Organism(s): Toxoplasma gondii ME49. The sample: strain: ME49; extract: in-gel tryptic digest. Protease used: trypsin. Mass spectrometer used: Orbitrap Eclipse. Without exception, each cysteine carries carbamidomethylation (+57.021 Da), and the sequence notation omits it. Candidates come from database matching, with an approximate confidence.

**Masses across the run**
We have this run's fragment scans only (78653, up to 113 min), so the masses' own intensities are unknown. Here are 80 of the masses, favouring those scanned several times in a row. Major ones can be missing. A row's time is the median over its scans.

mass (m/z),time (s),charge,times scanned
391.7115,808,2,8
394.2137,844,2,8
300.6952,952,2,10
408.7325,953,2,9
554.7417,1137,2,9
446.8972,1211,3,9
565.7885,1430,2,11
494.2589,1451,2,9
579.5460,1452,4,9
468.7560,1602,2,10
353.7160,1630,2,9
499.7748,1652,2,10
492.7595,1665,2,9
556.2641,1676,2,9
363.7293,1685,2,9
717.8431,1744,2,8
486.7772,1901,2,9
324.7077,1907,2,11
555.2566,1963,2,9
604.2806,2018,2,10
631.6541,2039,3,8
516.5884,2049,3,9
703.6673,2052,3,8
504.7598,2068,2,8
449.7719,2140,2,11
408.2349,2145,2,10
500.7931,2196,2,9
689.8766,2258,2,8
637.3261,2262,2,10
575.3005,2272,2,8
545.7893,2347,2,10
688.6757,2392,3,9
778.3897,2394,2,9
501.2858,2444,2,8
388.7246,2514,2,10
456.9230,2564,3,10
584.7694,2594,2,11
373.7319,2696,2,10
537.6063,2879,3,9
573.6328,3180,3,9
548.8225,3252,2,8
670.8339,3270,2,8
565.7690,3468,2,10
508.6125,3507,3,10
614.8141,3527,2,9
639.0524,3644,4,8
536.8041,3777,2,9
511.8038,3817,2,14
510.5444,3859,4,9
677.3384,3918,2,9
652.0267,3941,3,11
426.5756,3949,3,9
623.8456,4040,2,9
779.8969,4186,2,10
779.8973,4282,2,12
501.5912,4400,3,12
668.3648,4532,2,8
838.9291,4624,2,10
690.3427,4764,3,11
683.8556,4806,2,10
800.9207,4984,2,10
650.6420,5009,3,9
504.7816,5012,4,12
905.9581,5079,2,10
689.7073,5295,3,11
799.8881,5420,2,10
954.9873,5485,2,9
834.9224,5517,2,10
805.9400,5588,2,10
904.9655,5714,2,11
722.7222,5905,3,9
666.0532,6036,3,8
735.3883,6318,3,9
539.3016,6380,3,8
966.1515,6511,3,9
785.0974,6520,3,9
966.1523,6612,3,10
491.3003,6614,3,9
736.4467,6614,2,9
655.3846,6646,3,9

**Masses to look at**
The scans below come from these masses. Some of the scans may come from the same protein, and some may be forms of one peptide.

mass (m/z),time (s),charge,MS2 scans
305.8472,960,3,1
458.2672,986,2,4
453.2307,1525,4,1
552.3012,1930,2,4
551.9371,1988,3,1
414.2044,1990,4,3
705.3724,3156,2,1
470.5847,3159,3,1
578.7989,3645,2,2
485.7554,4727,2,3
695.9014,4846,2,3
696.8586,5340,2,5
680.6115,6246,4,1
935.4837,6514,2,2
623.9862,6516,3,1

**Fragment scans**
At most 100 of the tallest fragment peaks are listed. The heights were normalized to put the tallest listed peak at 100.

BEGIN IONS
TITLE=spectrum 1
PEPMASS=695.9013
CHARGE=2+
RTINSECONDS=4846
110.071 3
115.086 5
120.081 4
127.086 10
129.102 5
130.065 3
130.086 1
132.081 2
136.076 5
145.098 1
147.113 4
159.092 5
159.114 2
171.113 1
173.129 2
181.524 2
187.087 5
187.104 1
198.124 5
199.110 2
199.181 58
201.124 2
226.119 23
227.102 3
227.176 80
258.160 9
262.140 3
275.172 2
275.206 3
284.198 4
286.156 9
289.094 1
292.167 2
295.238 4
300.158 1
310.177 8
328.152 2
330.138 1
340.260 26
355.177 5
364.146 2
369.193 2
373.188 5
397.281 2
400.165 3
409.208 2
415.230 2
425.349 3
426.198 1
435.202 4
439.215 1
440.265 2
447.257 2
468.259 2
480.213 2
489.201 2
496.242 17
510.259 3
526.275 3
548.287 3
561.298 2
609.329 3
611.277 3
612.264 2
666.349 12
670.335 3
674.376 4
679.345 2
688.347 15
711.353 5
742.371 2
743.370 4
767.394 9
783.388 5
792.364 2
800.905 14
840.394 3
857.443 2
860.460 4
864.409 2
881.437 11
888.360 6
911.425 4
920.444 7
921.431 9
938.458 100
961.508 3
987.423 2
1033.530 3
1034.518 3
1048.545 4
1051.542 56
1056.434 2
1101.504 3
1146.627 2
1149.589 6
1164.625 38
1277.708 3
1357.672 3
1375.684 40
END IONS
Potential peptides:
- LLLIGNTGIGEYK	0.99
Peak annotations: 938.458 -> y_9 | 227.176 -> b_2 | 199.181 -> a_2 | 1051.542 -> y_10 | 1164.625 -> y_11 | 340.260 -> b_3 | 496.242 -> y_4 | 666.349 -> y_6 | 881.437 -> y_8 | 767.394 -> y_7 | 921.431 -> y_9-17 | 310.177 -> y_2 | 920.444 -> y_9-18 | 136.076 -> imm(Y) | 129.102 -> y_1-18 | 147.113 -> y_1 | 284.198 -> LIG internal | 1033.530 -> y_10-18 | 1034.518 -> y_10-17 | 526.275 -> y_10^2 | 609.329 -> y_5 | 1277.708 -> y_12 | 1146.627 -> y_11-18 | 864.409 -> y_8-17 | 292.167 -> y_2-18 | 397.281 -> LLIG internal | 300.158 -> IGE internal | 171.113 -> IG internal | 439.215 -> y_3 | 130.086 -> y_1-17
Apparently also in the isolation window: VWSLPQPETSTWLNGDKK, charge 3, m/z 696.03; its peaks: 275.206 -> y_2 | 286.156 -> b_2 | 373.188 -> b_3 | 447.257 -> y_4 | 561.298 -> y_5 | 860.460 -> y_7 | 961.508 -> y_8 | 1048.545 -> y_9 | 1149.589 -> y_10 | 1375.684 -> y_12

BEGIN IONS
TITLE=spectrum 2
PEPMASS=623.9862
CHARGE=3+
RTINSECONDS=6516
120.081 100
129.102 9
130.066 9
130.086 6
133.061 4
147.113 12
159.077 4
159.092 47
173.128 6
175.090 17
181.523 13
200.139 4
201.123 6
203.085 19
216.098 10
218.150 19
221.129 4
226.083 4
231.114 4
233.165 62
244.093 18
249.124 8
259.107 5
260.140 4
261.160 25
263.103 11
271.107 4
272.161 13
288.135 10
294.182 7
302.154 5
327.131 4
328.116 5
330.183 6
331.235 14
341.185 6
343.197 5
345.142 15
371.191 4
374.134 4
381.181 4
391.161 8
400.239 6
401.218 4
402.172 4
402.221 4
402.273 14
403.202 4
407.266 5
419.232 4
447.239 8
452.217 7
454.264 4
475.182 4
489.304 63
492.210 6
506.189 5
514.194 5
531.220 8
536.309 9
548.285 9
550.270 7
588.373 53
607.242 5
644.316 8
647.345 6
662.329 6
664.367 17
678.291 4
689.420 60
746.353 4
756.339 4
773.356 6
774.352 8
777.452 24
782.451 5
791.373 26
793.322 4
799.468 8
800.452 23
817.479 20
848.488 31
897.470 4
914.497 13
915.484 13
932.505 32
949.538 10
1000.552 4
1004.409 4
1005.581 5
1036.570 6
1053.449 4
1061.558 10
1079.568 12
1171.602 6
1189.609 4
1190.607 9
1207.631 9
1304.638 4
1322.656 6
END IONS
Potential peptides:
- FLWTNEFDQTVSALAK	0.99
Peak annotations: 120.081 -> imm(F) | 489.304 -> y_5 | 233.165 -> a_2 | 689.420 -> y_7 | 588.373 -> y_6 | 159.092 -> imm(W) | 932.505 -> y_9 | 791.373 -> b_6 | 261.160 -> b_2 | 800.452 -> y_8-17 | 817.479 -> y_8 | 218.150 -> y_2 | 244.093 -> NE internal | 345.142 -> TNE internal | 331.235 -> y_3 | 402.273 -> y_4 | 915.484 -> y_9-17 | 272.161 -> SAL internal | 914.497 -> y_9-18 | 147.113 -> y_1 | 1079.568 -> y_10 | 263.103 -> FD internal | 216.098 -> TN internal | 1061.558 -> y_10-18 | 288.135 -> WT internal | 548.285 -> b_4 | 1190.607 -> y_11-18 | 129.102 -> y_1-18 | 774.352 -> b_6-17 | 447.239 -> b_3 | 531.220 -> WTNE internal | 799.468 -> y_8-18 | 391.161 -> NEF internal | 644.316 -> b_5-18 | 492.210 -> TNEF internal | 130.086 -> y_1-17 | 400.239 -> y_8-18^2 | 662.329 -> b_5 | 1322.656 -> y_12 | 773.356 -> b_6-18 | 201.123 -> y_2-17 | 343.197 -> SALA internal | 506.189 -> NEFD internal | 226.083 -> NE-18 internal | 1304.638 -> y_12-18 | 260.140 -> WT-28 internal | 327.131 -> TNE-18 internal | 200.139 -> y_2-18 | 401.218 -> LWT internal | 159.077 -> SA internal

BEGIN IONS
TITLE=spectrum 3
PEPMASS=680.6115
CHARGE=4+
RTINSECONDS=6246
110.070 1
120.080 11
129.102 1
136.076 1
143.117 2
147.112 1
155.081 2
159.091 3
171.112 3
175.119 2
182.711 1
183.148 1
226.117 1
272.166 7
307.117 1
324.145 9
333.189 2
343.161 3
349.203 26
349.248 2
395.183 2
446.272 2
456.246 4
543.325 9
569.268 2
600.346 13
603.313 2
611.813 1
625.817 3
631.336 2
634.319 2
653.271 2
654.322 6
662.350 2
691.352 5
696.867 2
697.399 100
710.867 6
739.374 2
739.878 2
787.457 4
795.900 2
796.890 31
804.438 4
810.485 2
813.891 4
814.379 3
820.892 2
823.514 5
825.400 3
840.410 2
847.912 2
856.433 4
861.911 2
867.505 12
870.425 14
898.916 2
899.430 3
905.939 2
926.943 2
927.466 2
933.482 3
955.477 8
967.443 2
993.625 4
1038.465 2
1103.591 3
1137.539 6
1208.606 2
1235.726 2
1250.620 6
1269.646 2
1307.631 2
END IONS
Potential peptides:
- WHAEEKADAVLGLGDFLGIPGPLSAR	0.99
Peak annotations: 697.399 -> y_7 | 796.890 -> b_15^2 | 349.203 -> y_7^2 | 870.425 -> b_16^2 | 600.346 -> y_6 | 867.505 -> y_9 | 120.080 -> imm(F) | 543.325 -> y_5 | 324.145 -> b_2 | 955.477 -> b_18^2 | 272.166 -> y_5^2 | 654.322 -> b_12^2 | 1137.539 -> b_10 | 1250.620 -> b_11 | 710.867 -> b_13^2 | 159.091 -> imm(W) | 625.817 -> b_11^2 | 171.112 -> AV internal | 343.161 -> GLGD internal | 155.081 -> PG internal | 143.117 -> AV-28 internal | 569.268 -> b_10^2 | 175.119 -> y_1 | 1307.631 -> b_12 | 861.911 -> b_16-17^2 | 653.271 -> b_5 | 1038.465 -> b_9 | 333.189 -> y_3 | 739.878 -> b_14^2 13C | 739.374 -> b_14^2 | 446.272 -> y_4 | 810.485 -> y_8 | 395.183 -> b_3 | 110.070 -> imm(H)

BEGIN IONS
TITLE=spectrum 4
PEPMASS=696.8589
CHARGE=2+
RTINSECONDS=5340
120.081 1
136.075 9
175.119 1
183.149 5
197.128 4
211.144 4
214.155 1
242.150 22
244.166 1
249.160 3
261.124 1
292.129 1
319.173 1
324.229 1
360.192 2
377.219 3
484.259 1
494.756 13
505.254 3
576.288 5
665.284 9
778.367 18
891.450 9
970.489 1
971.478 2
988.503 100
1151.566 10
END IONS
Potential peptides:
- GALYPILCWSGR	0.99
Peak annotations: 988.503 -> y_8 | 242.150 -> b_3 | 778.367 -> y_6 | 494.756 -> y_8^2 | 1151.566 -> y_9 | 136.075 -> imm(Y) | 665.284 -> y_5 | 891.450 -> y_7 | 183.149 -> PI-28 internal | 576.288 -> y_9^2 | 211.144 -> PI internal | 505.254 -> y_4 | 971.478 -> y_8-17 | 319.173 -> y_3 | 324.229 -> PIL internal | 484.259 -> b_5-18 | 970.489 -> y_8-18 | 214.155 -> a_3 | 175.119 -> y_1 | 261.124 -> YP internal

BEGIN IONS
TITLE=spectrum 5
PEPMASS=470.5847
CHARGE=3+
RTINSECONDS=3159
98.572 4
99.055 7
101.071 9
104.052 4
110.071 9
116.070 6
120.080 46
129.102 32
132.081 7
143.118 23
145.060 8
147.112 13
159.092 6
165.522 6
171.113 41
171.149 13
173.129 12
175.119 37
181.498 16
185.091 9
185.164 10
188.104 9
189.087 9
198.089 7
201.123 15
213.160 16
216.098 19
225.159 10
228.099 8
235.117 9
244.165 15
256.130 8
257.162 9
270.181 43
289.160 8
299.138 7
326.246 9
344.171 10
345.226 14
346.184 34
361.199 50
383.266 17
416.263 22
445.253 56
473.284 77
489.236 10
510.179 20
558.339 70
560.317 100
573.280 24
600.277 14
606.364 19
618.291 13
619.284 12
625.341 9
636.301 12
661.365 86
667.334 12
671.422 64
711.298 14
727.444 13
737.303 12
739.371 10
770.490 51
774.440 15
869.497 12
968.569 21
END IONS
Potential peptides:
- NTTTAFITSGAAVR	0.99
Peak annotations: 560.317 -> y_6 | 661.365 -> y_7 | 473.284 -> y_5 | 120.080 -> imm(F) | 175.119 -> y_1 | 416.263 -> y_4 | 216.098 -> b_2 | 345.226 -> y_3 | 618.291 -> b_6-18 | 636.301 -> b_6 | 489.236 -> b_5 | 257.162 -> y_2-17 | 188.104 -> a_2 | 299.138 -> b_3-18 | 198.089 -> b_2-18

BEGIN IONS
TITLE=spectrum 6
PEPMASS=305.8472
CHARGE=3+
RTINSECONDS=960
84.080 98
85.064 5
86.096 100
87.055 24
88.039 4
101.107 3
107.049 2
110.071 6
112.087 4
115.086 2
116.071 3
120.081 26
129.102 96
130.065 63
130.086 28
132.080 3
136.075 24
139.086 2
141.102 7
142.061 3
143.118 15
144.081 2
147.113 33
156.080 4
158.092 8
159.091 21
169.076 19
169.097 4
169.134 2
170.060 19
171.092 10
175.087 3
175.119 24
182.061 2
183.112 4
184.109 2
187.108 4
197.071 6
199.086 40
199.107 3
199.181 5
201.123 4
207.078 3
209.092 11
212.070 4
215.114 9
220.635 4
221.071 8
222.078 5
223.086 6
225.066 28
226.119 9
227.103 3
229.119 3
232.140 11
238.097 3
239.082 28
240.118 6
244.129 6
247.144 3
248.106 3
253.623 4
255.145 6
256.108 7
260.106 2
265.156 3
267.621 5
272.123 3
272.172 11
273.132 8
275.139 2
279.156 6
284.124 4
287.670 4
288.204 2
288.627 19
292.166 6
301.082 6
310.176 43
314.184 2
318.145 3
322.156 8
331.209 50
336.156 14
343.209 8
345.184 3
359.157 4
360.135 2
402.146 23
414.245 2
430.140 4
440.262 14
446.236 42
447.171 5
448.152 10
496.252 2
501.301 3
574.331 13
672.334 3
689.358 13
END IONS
Potential peptides:
- LLDKDVGR	0.99
Peak annotations: 86.096 -> imm(L/I) | 84.080 -> imm(K-17) | 331.209 -> y_3 | 446.236 -> y_4 | 175.119 -> y_1 | 574.331 -> y_5 | 689.358 -> y_6 | 232.140 -> y_2 | 215.114 -> y_2-17 | 158.092 -> y_1-17 | 279.156 -> y_5-17^2 | 199.181 -> a_2 | 88.039 -> imm(D) | 287.670 -> y_5^2 | 359.157 -> DKD internal | 112.087 -> imm(R-17) | 345.184 -> y_6^2 | 272.123 -> DVG internal | 672.334 -> y_6-17 | 101.107 -> imm(K) | 314.184 -> y_3-17

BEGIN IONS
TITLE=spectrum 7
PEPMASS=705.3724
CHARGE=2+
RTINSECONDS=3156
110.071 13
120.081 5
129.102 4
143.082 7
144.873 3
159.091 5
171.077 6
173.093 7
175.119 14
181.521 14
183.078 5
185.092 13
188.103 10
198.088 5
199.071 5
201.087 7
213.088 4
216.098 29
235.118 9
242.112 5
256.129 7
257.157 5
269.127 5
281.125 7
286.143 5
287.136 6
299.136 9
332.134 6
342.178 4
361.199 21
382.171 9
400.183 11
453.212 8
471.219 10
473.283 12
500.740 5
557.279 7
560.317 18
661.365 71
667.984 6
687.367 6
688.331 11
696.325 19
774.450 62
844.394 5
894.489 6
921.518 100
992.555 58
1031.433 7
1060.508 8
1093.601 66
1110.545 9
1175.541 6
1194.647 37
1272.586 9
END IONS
The same neutral mass as scan 5, in a different charge state and at about the same time. The peaks in common include that scan's b_2, y_1, y_5, y_6 and y_7.
Potential peptides:
- NTTTAFITSGAAVR	0.99
Peak annotations: 921.518 -> y_9 | 661.365 -> y_7 | 1093.601 -> y_11 | 774.450 -> y_8 | 992.555 -> y_10 | 1194.647 -> y_12 | 216.098 -> b_2 | 560.317 -> y_6 | 175.119 -> y_1 | 473.283 -> y_5 | 400.183 -> b_4-18 | 188.103 -> a_2 | 471.219 -> b_5-18 | 299.136 -> b_3-18 | 143.082 -> AA internal | 173.093 -> TA internal | 287.136 -> SGAA internal | 198.088 -> b_2-18 | 120.081 -> imm(F) | 257.157 -> y_2-17 | 199.071 -> b_2-17

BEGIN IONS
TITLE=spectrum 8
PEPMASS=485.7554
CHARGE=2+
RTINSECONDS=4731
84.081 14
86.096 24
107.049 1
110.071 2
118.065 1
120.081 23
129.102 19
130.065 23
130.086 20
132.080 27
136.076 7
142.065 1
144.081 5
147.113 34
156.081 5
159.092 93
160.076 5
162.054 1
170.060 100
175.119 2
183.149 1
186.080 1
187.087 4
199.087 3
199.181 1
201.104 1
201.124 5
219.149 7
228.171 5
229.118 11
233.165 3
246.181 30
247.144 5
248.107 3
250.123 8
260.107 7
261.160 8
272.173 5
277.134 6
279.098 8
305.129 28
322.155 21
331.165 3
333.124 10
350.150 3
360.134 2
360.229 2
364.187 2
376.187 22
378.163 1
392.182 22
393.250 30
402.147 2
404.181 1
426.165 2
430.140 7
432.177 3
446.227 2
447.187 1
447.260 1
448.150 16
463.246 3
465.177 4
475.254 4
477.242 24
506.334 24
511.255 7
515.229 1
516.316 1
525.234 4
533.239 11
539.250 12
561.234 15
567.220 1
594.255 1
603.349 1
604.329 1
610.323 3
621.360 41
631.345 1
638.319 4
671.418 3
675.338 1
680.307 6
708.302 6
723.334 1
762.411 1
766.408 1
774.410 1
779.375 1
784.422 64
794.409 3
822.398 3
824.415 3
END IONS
Potential peptides:
- WYDIFVK	0.99
Peak annotations: 159.092 -> imm(W) | 784.422 -> y_6 | 621.360 -> y_5 | 147.113 -> y_1 | 393.250 -> y_3 | 246.181 -> y_2 | 477.242 -> prec-17^2 | 86.096 -> imm(L/I) | 506.334 -> y_4 | 120.081 -> imm(F) | 376.187 -> DIF internal | 392.182 -> YDI internal | 322.155 -> a_2 | 130.086 -> y_1-17 | 129.102 -> y_1-18 | 84.081 -> imm(K-17) | 539.250 -> YDIF internal | 229.118 -> DI internal | 261.160 -> IF internal | 279.098 -> YD internal | 219.149 -> FV-28 internal | 136.076 -> imm(Y) | 201.124 -> DI-28 internal | 228.171 -> y_2-18 | 247.144 -> FV internal | 475.254 -> DIFV internal | 465.177 -> b_3 | 350.150 -> b_2 | 233.165 -> IF-28 internal | 360.229 -> IFV internal | 604.329 -> y_5-17 | 766.408 -> y_6-18 | 603.349 -> y_5-18

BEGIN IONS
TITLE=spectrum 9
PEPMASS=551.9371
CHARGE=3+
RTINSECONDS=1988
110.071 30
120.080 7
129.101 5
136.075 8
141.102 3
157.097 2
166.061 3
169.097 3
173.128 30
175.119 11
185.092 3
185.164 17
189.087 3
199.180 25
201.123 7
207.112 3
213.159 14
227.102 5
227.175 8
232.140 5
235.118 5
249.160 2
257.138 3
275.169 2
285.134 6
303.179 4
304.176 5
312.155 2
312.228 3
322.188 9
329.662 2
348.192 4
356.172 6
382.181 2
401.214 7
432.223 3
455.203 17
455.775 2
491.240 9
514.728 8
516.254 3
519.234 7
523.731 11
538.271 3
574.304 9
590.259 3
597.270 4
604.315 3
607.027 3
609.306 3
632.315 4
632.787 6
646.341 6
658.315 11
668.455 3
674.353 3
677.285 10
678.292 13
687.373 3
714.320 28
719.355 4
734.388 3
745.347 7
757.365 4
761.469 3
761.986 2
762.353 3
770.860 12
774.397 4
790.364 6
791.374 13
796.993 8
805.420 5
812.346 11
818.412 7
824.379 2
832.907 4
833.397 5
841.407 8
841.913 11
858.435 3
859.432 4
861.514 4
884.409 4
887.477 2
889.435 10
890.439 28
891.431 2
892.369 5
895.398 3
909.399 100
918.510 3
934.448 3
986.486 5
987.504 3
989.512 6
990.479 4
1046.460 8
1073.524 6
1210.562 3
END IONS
Potential peptides:
- ILYAFHPGGCHPER	0.99
Peak annotations: 909.399 -> y_8 | 110.071 -> imm(H) | 714.320 -> y_12^2 | 199.180 -> a_2 | 455.203 -> y_8^2 | 770.860 -> y_13^2 | 523.731 -> y_9^2 | 175.119 -> y_1 | 812.346 -> y_7 | 227.175 -> b_2 | 1046.460 -> y_9 | 514.728 -> y_9-18^2 | 136.075 -> imm(Y) | 120.080 -> imm(F) | 519.234 -> YAFH internal | 401.214 -> y_3 | 632.787 -> y_11^2 | 356.172 -> AFH internal | 285.134 -> FH internal | 235.118 -> HP internal | 227.102 -> PE internal | 892.369 -> y_8-17 | 597.270 -> y_10^2 | 348.192 -> LYA internal | 257.138 -> FH-28 internal | 762.353 -> y_13-17^2 | 538.271 -> y_4
Apparently also in the isolation window: IVVLSNEDGR, charge 2, m/z 551.30; its peaks: 213.159 -> b_2 | 232.140 -> y_2 | 312.228 -> b_3 | 677.285 -> y_6 | 790.364 -> y_7 | 889.435 -> y_8

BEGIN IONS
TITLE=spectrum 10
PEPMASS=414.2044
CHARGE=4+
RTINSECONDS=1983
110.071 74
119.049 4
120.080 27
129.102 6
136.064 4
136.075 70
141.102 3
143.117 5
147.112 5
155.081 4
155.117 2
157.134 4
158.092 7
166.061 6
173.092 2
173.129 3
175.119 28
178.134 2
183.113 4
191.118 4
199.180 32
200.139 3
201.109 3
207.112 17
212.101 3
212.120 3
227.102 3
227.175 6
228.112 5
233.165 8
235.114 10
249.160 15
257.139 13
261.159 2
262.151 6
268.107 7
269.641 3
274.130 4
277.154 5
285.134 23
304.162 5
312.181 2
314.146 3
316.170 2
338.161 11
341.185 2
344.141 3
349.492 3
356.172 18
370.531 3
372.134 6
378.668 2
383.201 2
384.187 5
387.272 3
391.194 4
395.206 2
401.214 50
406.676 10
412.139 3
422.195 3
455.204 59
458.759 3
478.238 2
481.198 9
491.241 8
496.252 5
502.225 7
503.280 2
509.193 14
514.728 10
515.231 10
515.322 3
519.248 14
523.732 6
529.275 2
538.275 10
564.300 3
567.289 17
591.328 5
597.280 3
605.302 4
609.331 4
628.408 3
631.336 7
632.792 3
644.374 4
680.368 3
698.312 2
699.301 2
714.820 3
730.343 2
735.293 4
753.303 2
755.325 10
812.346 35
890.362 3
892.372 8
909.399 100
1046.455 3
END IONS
Same neutral mass as scan 9, in a different charge state and at about the same time. The peaks in common include scan 9's y_3, y_4, y_7, y_8, y_8^2, y_9, y_9^2 and y_11^2.
Potential peptides:
- ILYAFHPGGCHPER	0.99
Peak annotations: 909.399 -> y_8 | 110.071 -> imm(H) | 136.075 -> imm(Y) | 455.204 -> y_8^2 | 401.214 -> y_3 | 812.346 -> y_7 | 199.180 -> a_2 | 175.119 -> y_1 | 120.080 -> imm(F) | 285.134 -> FH internal | 356.172 -> AFH internal | 249.160 -> LY-28 internal | 509.193 -> PGGCH internal | 257.139 -> FH-28 internal | 406.676 -> y_7^2 | 755.325 -> y_6 | 515.231 -> y_9-18^2 13C | 514.728 -> y_9-18^2 | 538.275 -> y_4 | 892.372 -> y_8-17 | 158.092 -> y_1-17 | 372.134 -> PGGC internal | 227.175 -> b_2 | 523.732 -> y_9^2 | 304.162 -> y_2 | 277.154 -> LY internal | 384.187 -> y_3-17 | 155.081 -> PG internal | 1046.455 -> y_9 | 212.101 -> PGG internal | 412.139 -> GGCH internal | 269.641 -> y_4^2 | 422.195 -> y_11^3 | 632.792 -> y_11^2 | 349.492 -> y_9^3 | 201.109 -> y_3^2 | 227.102 -> PE internal | 383.201 -> y_3-18 | 698.312 -> y_5

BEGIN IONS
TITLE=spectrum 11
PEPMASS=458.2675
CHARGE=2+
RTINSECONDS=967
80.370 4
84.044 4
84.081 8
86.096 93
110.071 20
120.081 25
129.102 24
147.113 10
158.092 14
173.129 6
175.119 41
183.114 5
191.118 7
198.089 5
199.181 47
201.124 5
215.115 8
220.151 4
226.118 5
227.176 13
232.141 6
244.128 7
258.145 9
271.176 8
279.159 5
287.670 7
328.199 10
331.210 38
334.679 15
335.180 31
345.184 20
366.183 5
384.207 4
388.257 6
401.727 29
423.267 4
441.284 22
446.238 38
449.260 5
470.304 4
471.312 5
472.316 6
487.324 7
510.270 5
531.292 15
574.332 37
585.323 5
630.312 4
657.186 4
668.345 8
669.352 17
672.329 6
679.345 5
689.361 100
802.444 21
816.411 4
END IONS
Same neutral mass as scan 6, at another charge and at about the same time. The peaks in common include scan 6's y_1, y_2, y_3, y_4, y_5, y_5^2, y_6 and y_6^2.
Potential peptides:
- LLDKDVGR	0.99
Peak annotations: 689.361 -> y_6 | 86.096 -> imm(L/I) | 199.181 -> a_2 | 175.119 -> y_1 | 331.210 -> y_3 | 446.238 -> y_4 | 574.332 -> y_5 | 401.727 -> y_7^2 | 802.444 -> y_7 | 345.184 -> y_6^2 | 158.092 -> y_1-17 | 227.176 -> b_2 | 215.115 -> y_2-17 | 84.081 -> imm(K-17) | 244.128 -> DK internal | 287.670 -> y_5^2 | 672.329 -> y_6-17 | 232.141 -> y_2 | 279.159 -> y_5-17^2 | 449.260 -> prec-18^2 | 585.323 -> b_5

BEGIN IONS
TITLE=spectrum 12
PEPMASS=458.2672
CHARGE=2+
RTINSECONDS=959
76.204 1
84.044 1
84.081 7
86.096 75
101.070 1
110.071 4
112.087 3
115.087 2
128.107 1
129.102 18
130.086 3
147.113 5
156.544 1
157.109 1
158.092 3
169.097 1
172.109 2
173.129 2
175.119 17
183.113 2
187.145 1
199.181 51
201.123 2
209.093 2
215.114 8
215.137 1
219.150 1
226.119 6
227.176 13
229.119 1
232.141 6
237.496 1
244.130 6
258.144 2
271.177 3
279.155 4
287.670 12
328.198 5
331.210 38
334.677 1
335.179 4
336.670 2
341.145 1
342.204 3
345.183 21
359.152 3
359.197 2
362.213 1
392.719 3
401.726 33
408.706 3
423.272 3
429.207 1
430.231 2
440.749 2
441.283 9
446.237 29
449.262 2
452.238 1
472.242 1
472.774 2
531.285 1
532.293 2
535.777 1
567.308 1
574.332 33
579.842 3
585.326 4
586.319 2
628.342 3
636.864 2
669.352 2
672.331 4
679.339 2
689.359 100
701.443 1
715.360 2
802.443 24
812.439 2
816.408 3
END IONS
Same neutral mass as scan 6, at another charge and at about the same time. Recurring here: scan 6's y_1, y_2, y_3, y_4, y_5, y_5^2, y_6 and y_6^2.
Potential peptides:
- LLDKDVGR	0.99
Peak annotations: 689.359 -> y_6 | 86.096 -> imm(L/I) | 199.181 -> a_2 | 331.210 -> y_3 | 401.726 -> y_7^2 | 574.332 -> y_5 | 446.237 -> y_4 | 802.443 -> y_7 | 345.183 -> y_6^2 | 175.119 -> y_1 | 227.176 -> b_2 | 287.670 -> y_5^2 | 215.114 -> y_2-17 | 84.081 -> imm(K-17) | 244.130 -> DK internal | 232.141 -> y_2 | 672.331 -> y_6-17 | 279.155 -> y_5-17^2 | 585.326 -> b_5 | 392.719 -> y_7-18^2 | 158.092 -> y_1-17 | 342.204 -> b_3 | 112.087 -> imm(R-17) | 449.262 -> prec-18^2 | 201.123 -> LD-28 internal | 336.670 -> y_6-17^2 | 472.242 -> LDKD internal | 429.207 -> y_4-17 | 229.119 -> LD internal | 157.109 -> y_1-18

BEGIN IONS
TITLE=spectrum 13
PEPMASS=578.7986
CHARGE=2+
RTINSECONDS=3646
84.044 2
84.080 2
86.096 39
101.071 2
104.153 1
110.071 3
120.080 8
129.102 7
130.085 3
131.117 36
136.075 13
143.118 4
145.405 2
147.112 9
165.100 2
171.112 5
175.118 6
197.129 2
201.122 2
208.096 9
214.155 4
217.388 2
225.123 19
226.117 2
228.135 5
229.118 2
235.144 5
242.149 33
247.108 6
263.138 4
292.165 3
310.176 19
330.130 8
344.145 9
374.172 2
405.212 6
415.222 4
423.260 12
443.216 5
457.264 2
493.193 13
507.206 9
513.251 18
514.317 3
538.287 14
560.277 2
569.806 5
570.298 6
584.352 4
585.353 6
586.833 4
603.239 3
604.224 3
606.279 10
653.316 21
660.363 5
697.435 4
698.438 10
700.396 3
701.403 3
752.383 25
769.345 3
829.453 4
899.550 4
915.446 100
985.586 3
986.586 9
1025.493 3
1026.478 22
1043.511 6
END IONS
Potential peptides:
- LQYVDDLYK	0.99
Peak annotations: 915.446 -> y_7 | 86.096 -> imm(L/I) | 242.149 -> b_2 | 752.383 -> y_6 | 1026.478 -> y_8-17 | 653.316 -> y_5 | 225.123 -> b_2-17 | 310.176 -> y_2 | 513.251 -> y_8-18^2 | 538.287 -> y_4 | 136.075 -> imm(Y) | 493.193 -> YVDD internal | 423.260 -> y_3 | 507.206 -> DDLY internal | 344.145 -> DDL internal | 147.112 -> y_1 | 330.130 -> VDD internal | 129.102 -> y_1-18 | 1043.511 -> y_8 | 405.212 -> b_3 | 443.216 -> VDDL internal | 235.144 -> YV-28 internal | 214.155 -> a_2 | 263.138 -> YV internal | 1025.493 -> y_8-18 | 130.085 -> y_1-17 | 292.165 -> y_2-18 | 201.122 -> DL-28 internal | 84.080 -> imm(K-17) | 229.118 -> DL internal | 84.044 -> imm(Q-17) | 101.071 -> imm(Q)

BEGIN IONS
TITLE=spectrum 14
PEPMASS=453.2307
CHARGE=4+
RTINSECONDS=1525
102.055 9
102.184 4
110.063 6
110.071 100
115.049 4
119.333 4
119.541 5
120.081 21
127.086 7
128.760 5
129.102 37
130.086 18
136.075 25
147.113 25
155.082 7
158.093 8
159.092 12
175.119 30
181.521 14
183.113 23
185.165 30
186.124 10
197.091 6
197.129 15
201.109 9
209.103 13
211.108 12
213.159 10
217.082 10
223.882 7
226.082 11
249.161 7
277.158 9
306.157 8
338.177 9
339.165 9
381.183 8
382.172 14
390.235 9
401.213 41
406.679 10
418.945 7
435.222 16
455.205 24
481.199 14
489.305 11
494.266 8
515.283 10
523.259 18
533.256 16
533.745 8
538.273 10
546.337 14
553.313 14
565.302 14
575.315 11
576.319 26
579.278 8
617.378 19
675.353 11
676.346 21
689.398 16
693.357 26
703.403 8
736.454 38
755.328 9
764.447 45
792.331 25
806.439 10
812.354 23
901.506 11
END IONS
Compared with scan 9, this peptide measures about 156.10 Da heavier. The peaks in common include scan 9's y_1, y_3, y_4, y_7 and y_8^2.
Potential peptides:
- RILYAFHPGGCHPER	0.99
Peak annotations: 110.071 -> imm(H) | 764.447 -> b_6 | 401.213 -> y_3 | 736.454 -> a_6 | 175.119 -> y_1 | 136.075 -> imm(Y) | 455.205 -> y_8^2 | 812.354 -> y_7 | 120.081 -> imm(F) | 617.378 -> b_5 | 546.337 -> b_4 | 901.506 -> b_7 | 406.679 -> y_7^2 | 538.273 -> y_4 | 755.328 -> y_6 | 201.109 -> y_3^2 | 102.055 -> imm(E) | 158.093 -> y_1-17 | 127.086 -> b_2-17^2

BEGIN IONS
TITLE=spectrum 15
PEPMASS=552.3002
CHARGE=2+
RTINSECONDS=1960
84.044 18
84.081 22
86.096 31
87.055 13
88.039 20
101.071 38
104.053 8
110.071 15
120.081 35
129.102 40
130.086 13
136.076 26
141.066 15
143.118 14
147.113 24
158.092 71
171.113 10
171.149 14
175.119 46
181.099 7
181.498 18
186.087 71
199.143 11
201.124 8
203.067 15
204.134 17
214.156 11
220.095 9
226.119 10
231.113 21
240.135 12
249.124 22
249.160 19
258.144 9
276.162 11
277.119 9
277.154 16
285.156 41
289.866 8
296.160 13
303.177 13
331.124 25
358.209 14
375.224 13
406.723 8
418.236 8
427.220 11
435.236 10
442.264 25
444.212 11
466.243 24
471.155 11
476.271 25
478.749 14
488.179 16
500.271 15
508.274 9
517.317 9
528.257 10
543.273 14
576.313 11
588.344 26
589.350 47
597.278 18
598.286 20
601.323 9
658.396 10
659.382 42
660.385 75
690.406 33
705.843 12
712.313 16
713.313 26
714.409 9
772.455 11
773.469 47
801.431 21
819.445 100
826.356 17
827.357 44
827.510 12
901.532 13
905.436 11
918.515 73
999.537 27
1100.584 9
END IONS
Potential peptides:
- NAVETITVEK	0.99
Peak annotations: 819.445 -> y_7 | 918.515 -> y_8 | 186.087 -> b_2 | 158.092 -> a_2 | 589.350 -> y_5 | 285.156 -> b_3 | 129.102 -> y_1-18 | 690.406 -> y_6 | 86.096 -> imm(L/I) | 476.271 -> y_4 | 147.113 -> y_1 | 84.081 -> imm(K-17) | 801.431 -> y_7-18 | 84.044 -> imm(E-18) | 130.086 -> y_1-17 | 375.224 -> y_3 | 87.055 -> a_1 | 258.144 -> y_2-18
Apparently also in the isolation window: SDQLAAQITR, charge 2, m/z 551.80; its peaks: 175.119 -> y_1 | 203.067 -> b_2 | 331.124 -> b_3 | 444.212 -> b_4 | 588.344 -> y_5 | 659.382 -> y_6

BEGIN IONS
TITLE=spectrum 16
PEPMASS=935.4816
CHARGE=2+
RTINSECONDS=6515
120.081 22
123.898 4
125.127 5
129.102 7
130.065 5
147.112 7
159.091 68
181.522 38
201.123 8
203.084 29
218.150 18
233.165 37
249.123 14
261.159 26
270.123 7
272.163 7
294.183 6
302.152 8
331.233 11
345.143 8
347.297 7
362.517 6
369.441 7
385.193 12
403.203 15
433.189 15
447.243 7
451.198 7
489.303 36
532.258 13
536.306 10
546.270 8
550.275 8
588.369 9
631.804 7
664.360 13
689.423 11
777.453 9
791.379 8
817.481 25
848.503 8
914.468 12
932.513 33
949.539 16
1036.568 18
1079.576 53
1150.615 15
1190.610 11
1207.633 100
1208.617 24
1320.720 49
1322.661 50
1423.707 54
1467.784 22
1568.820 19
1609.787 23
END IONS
The same neutral mass as scan 2, at another charge and at about the same time. The peaks in common include scan 2's y_3, y_5, y_6, y_7, y_8, y_9, y_10 and y_12.
Potential peptides:
- FLWTNEFDQTVSALAK	0.90
Peak annotations: 159.091 -> imm(W) | 1423.707 -> y_13 | 1079.576 -> y_10 | 1322.661 -> y_12 | 233.165 -> a_2 | 489.303 -> y_5 | 932.513 -> y_9 | 261.159 -> b_2 | 817.481 -> y_8 | 1208.617 -> y_11 | 1609.787 -> y_14 | 120.081 -> imm(F) | 218.150 -> y_2 | 331.233 -> y_3 | 1190.610 -> y_11-18 | 689.423 -> y_7 | 588.369 -> y_6 | 791.379 -> b_6 | 201.123 -> y_2-17 | 345.143 -> TNE internal | 447.243 -> b_3 | 272.163 -> SAL internal | 129.102 -> y_1-18 | 147.112 -> y_1

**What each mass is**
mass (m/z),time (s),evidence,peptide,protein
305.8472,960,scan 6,LLDKDVGR,Inner membrane complex protein IMC2A (A0A7J6K072)
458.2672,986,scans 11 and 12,LLDKDVGR,Inner membrane complex protein IMC2A (A0A7J6K072)
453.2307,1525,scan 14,RILYAFHPGGCHPER,Inner membrane complex protein IMC2A (A0A7J6K072)
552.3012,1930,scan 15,NAVETITVEK,Inner membrane complex protein IMC2A (A0A7J6K072)
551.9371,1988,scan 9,ILYAFHPGGCHPER,Inner membrane complex protein IMC2A (A0A7J6K072)
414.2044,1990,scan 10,ILYAFHPGGCHPER,Inner membrane complex protein IMC2A (A0A7J6K072)
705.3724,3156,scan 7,NTTTAFITSGAAVR,Inner membrane complex protein IMC2A (A0A7J6K072)
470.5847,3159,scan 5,NTTTAFITSGAAVR,Inner membrane complex protein IMC2A (A0A7J6K072)
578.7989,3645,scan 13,LQYVDDLYK,Inner membrane complex protein IMC2A (A0A7J6K072)
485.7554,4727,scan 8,WYDIFVK,Inner membrane complex protein IMC2A (A0A7J6K072)
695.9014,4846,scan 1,LLLIGNTGIGEYK,Inner membrane complex protein IMC2A (A0A7J6K072)
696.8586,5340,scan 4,GALYPILCWSGR,Inner membrane complex protein IMC2A (A0A7J6K072)
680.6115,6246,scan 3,WHAEEKADAVLGLGDFLGIPGPLSAR,Inner membrane complex protein IMC2A (A0A7J6K072)
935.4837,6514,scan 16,FLWTNEFDQTVSALAK,Inner membrane complex protein IMC2A (A0A7J6K072)
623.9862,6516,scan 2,FLWTNEFDQTVSALAK,Inner membrane complex protein IMC2A (A0A7J6K072)

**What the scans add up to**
- Scans 1, 2, 3, 4, 5, 6, 7, 8, 9, 10, 11, 12, 13, 14, 15 and 16: 11 peptides of Inner membrane complex protein IMC2A (TGRH88_047510, A0A7J6K072). These scans cover residues 372-381, 389-401, 416-457, 465-471, 603-611, 654-675 and 683-709 of its 1596 residues.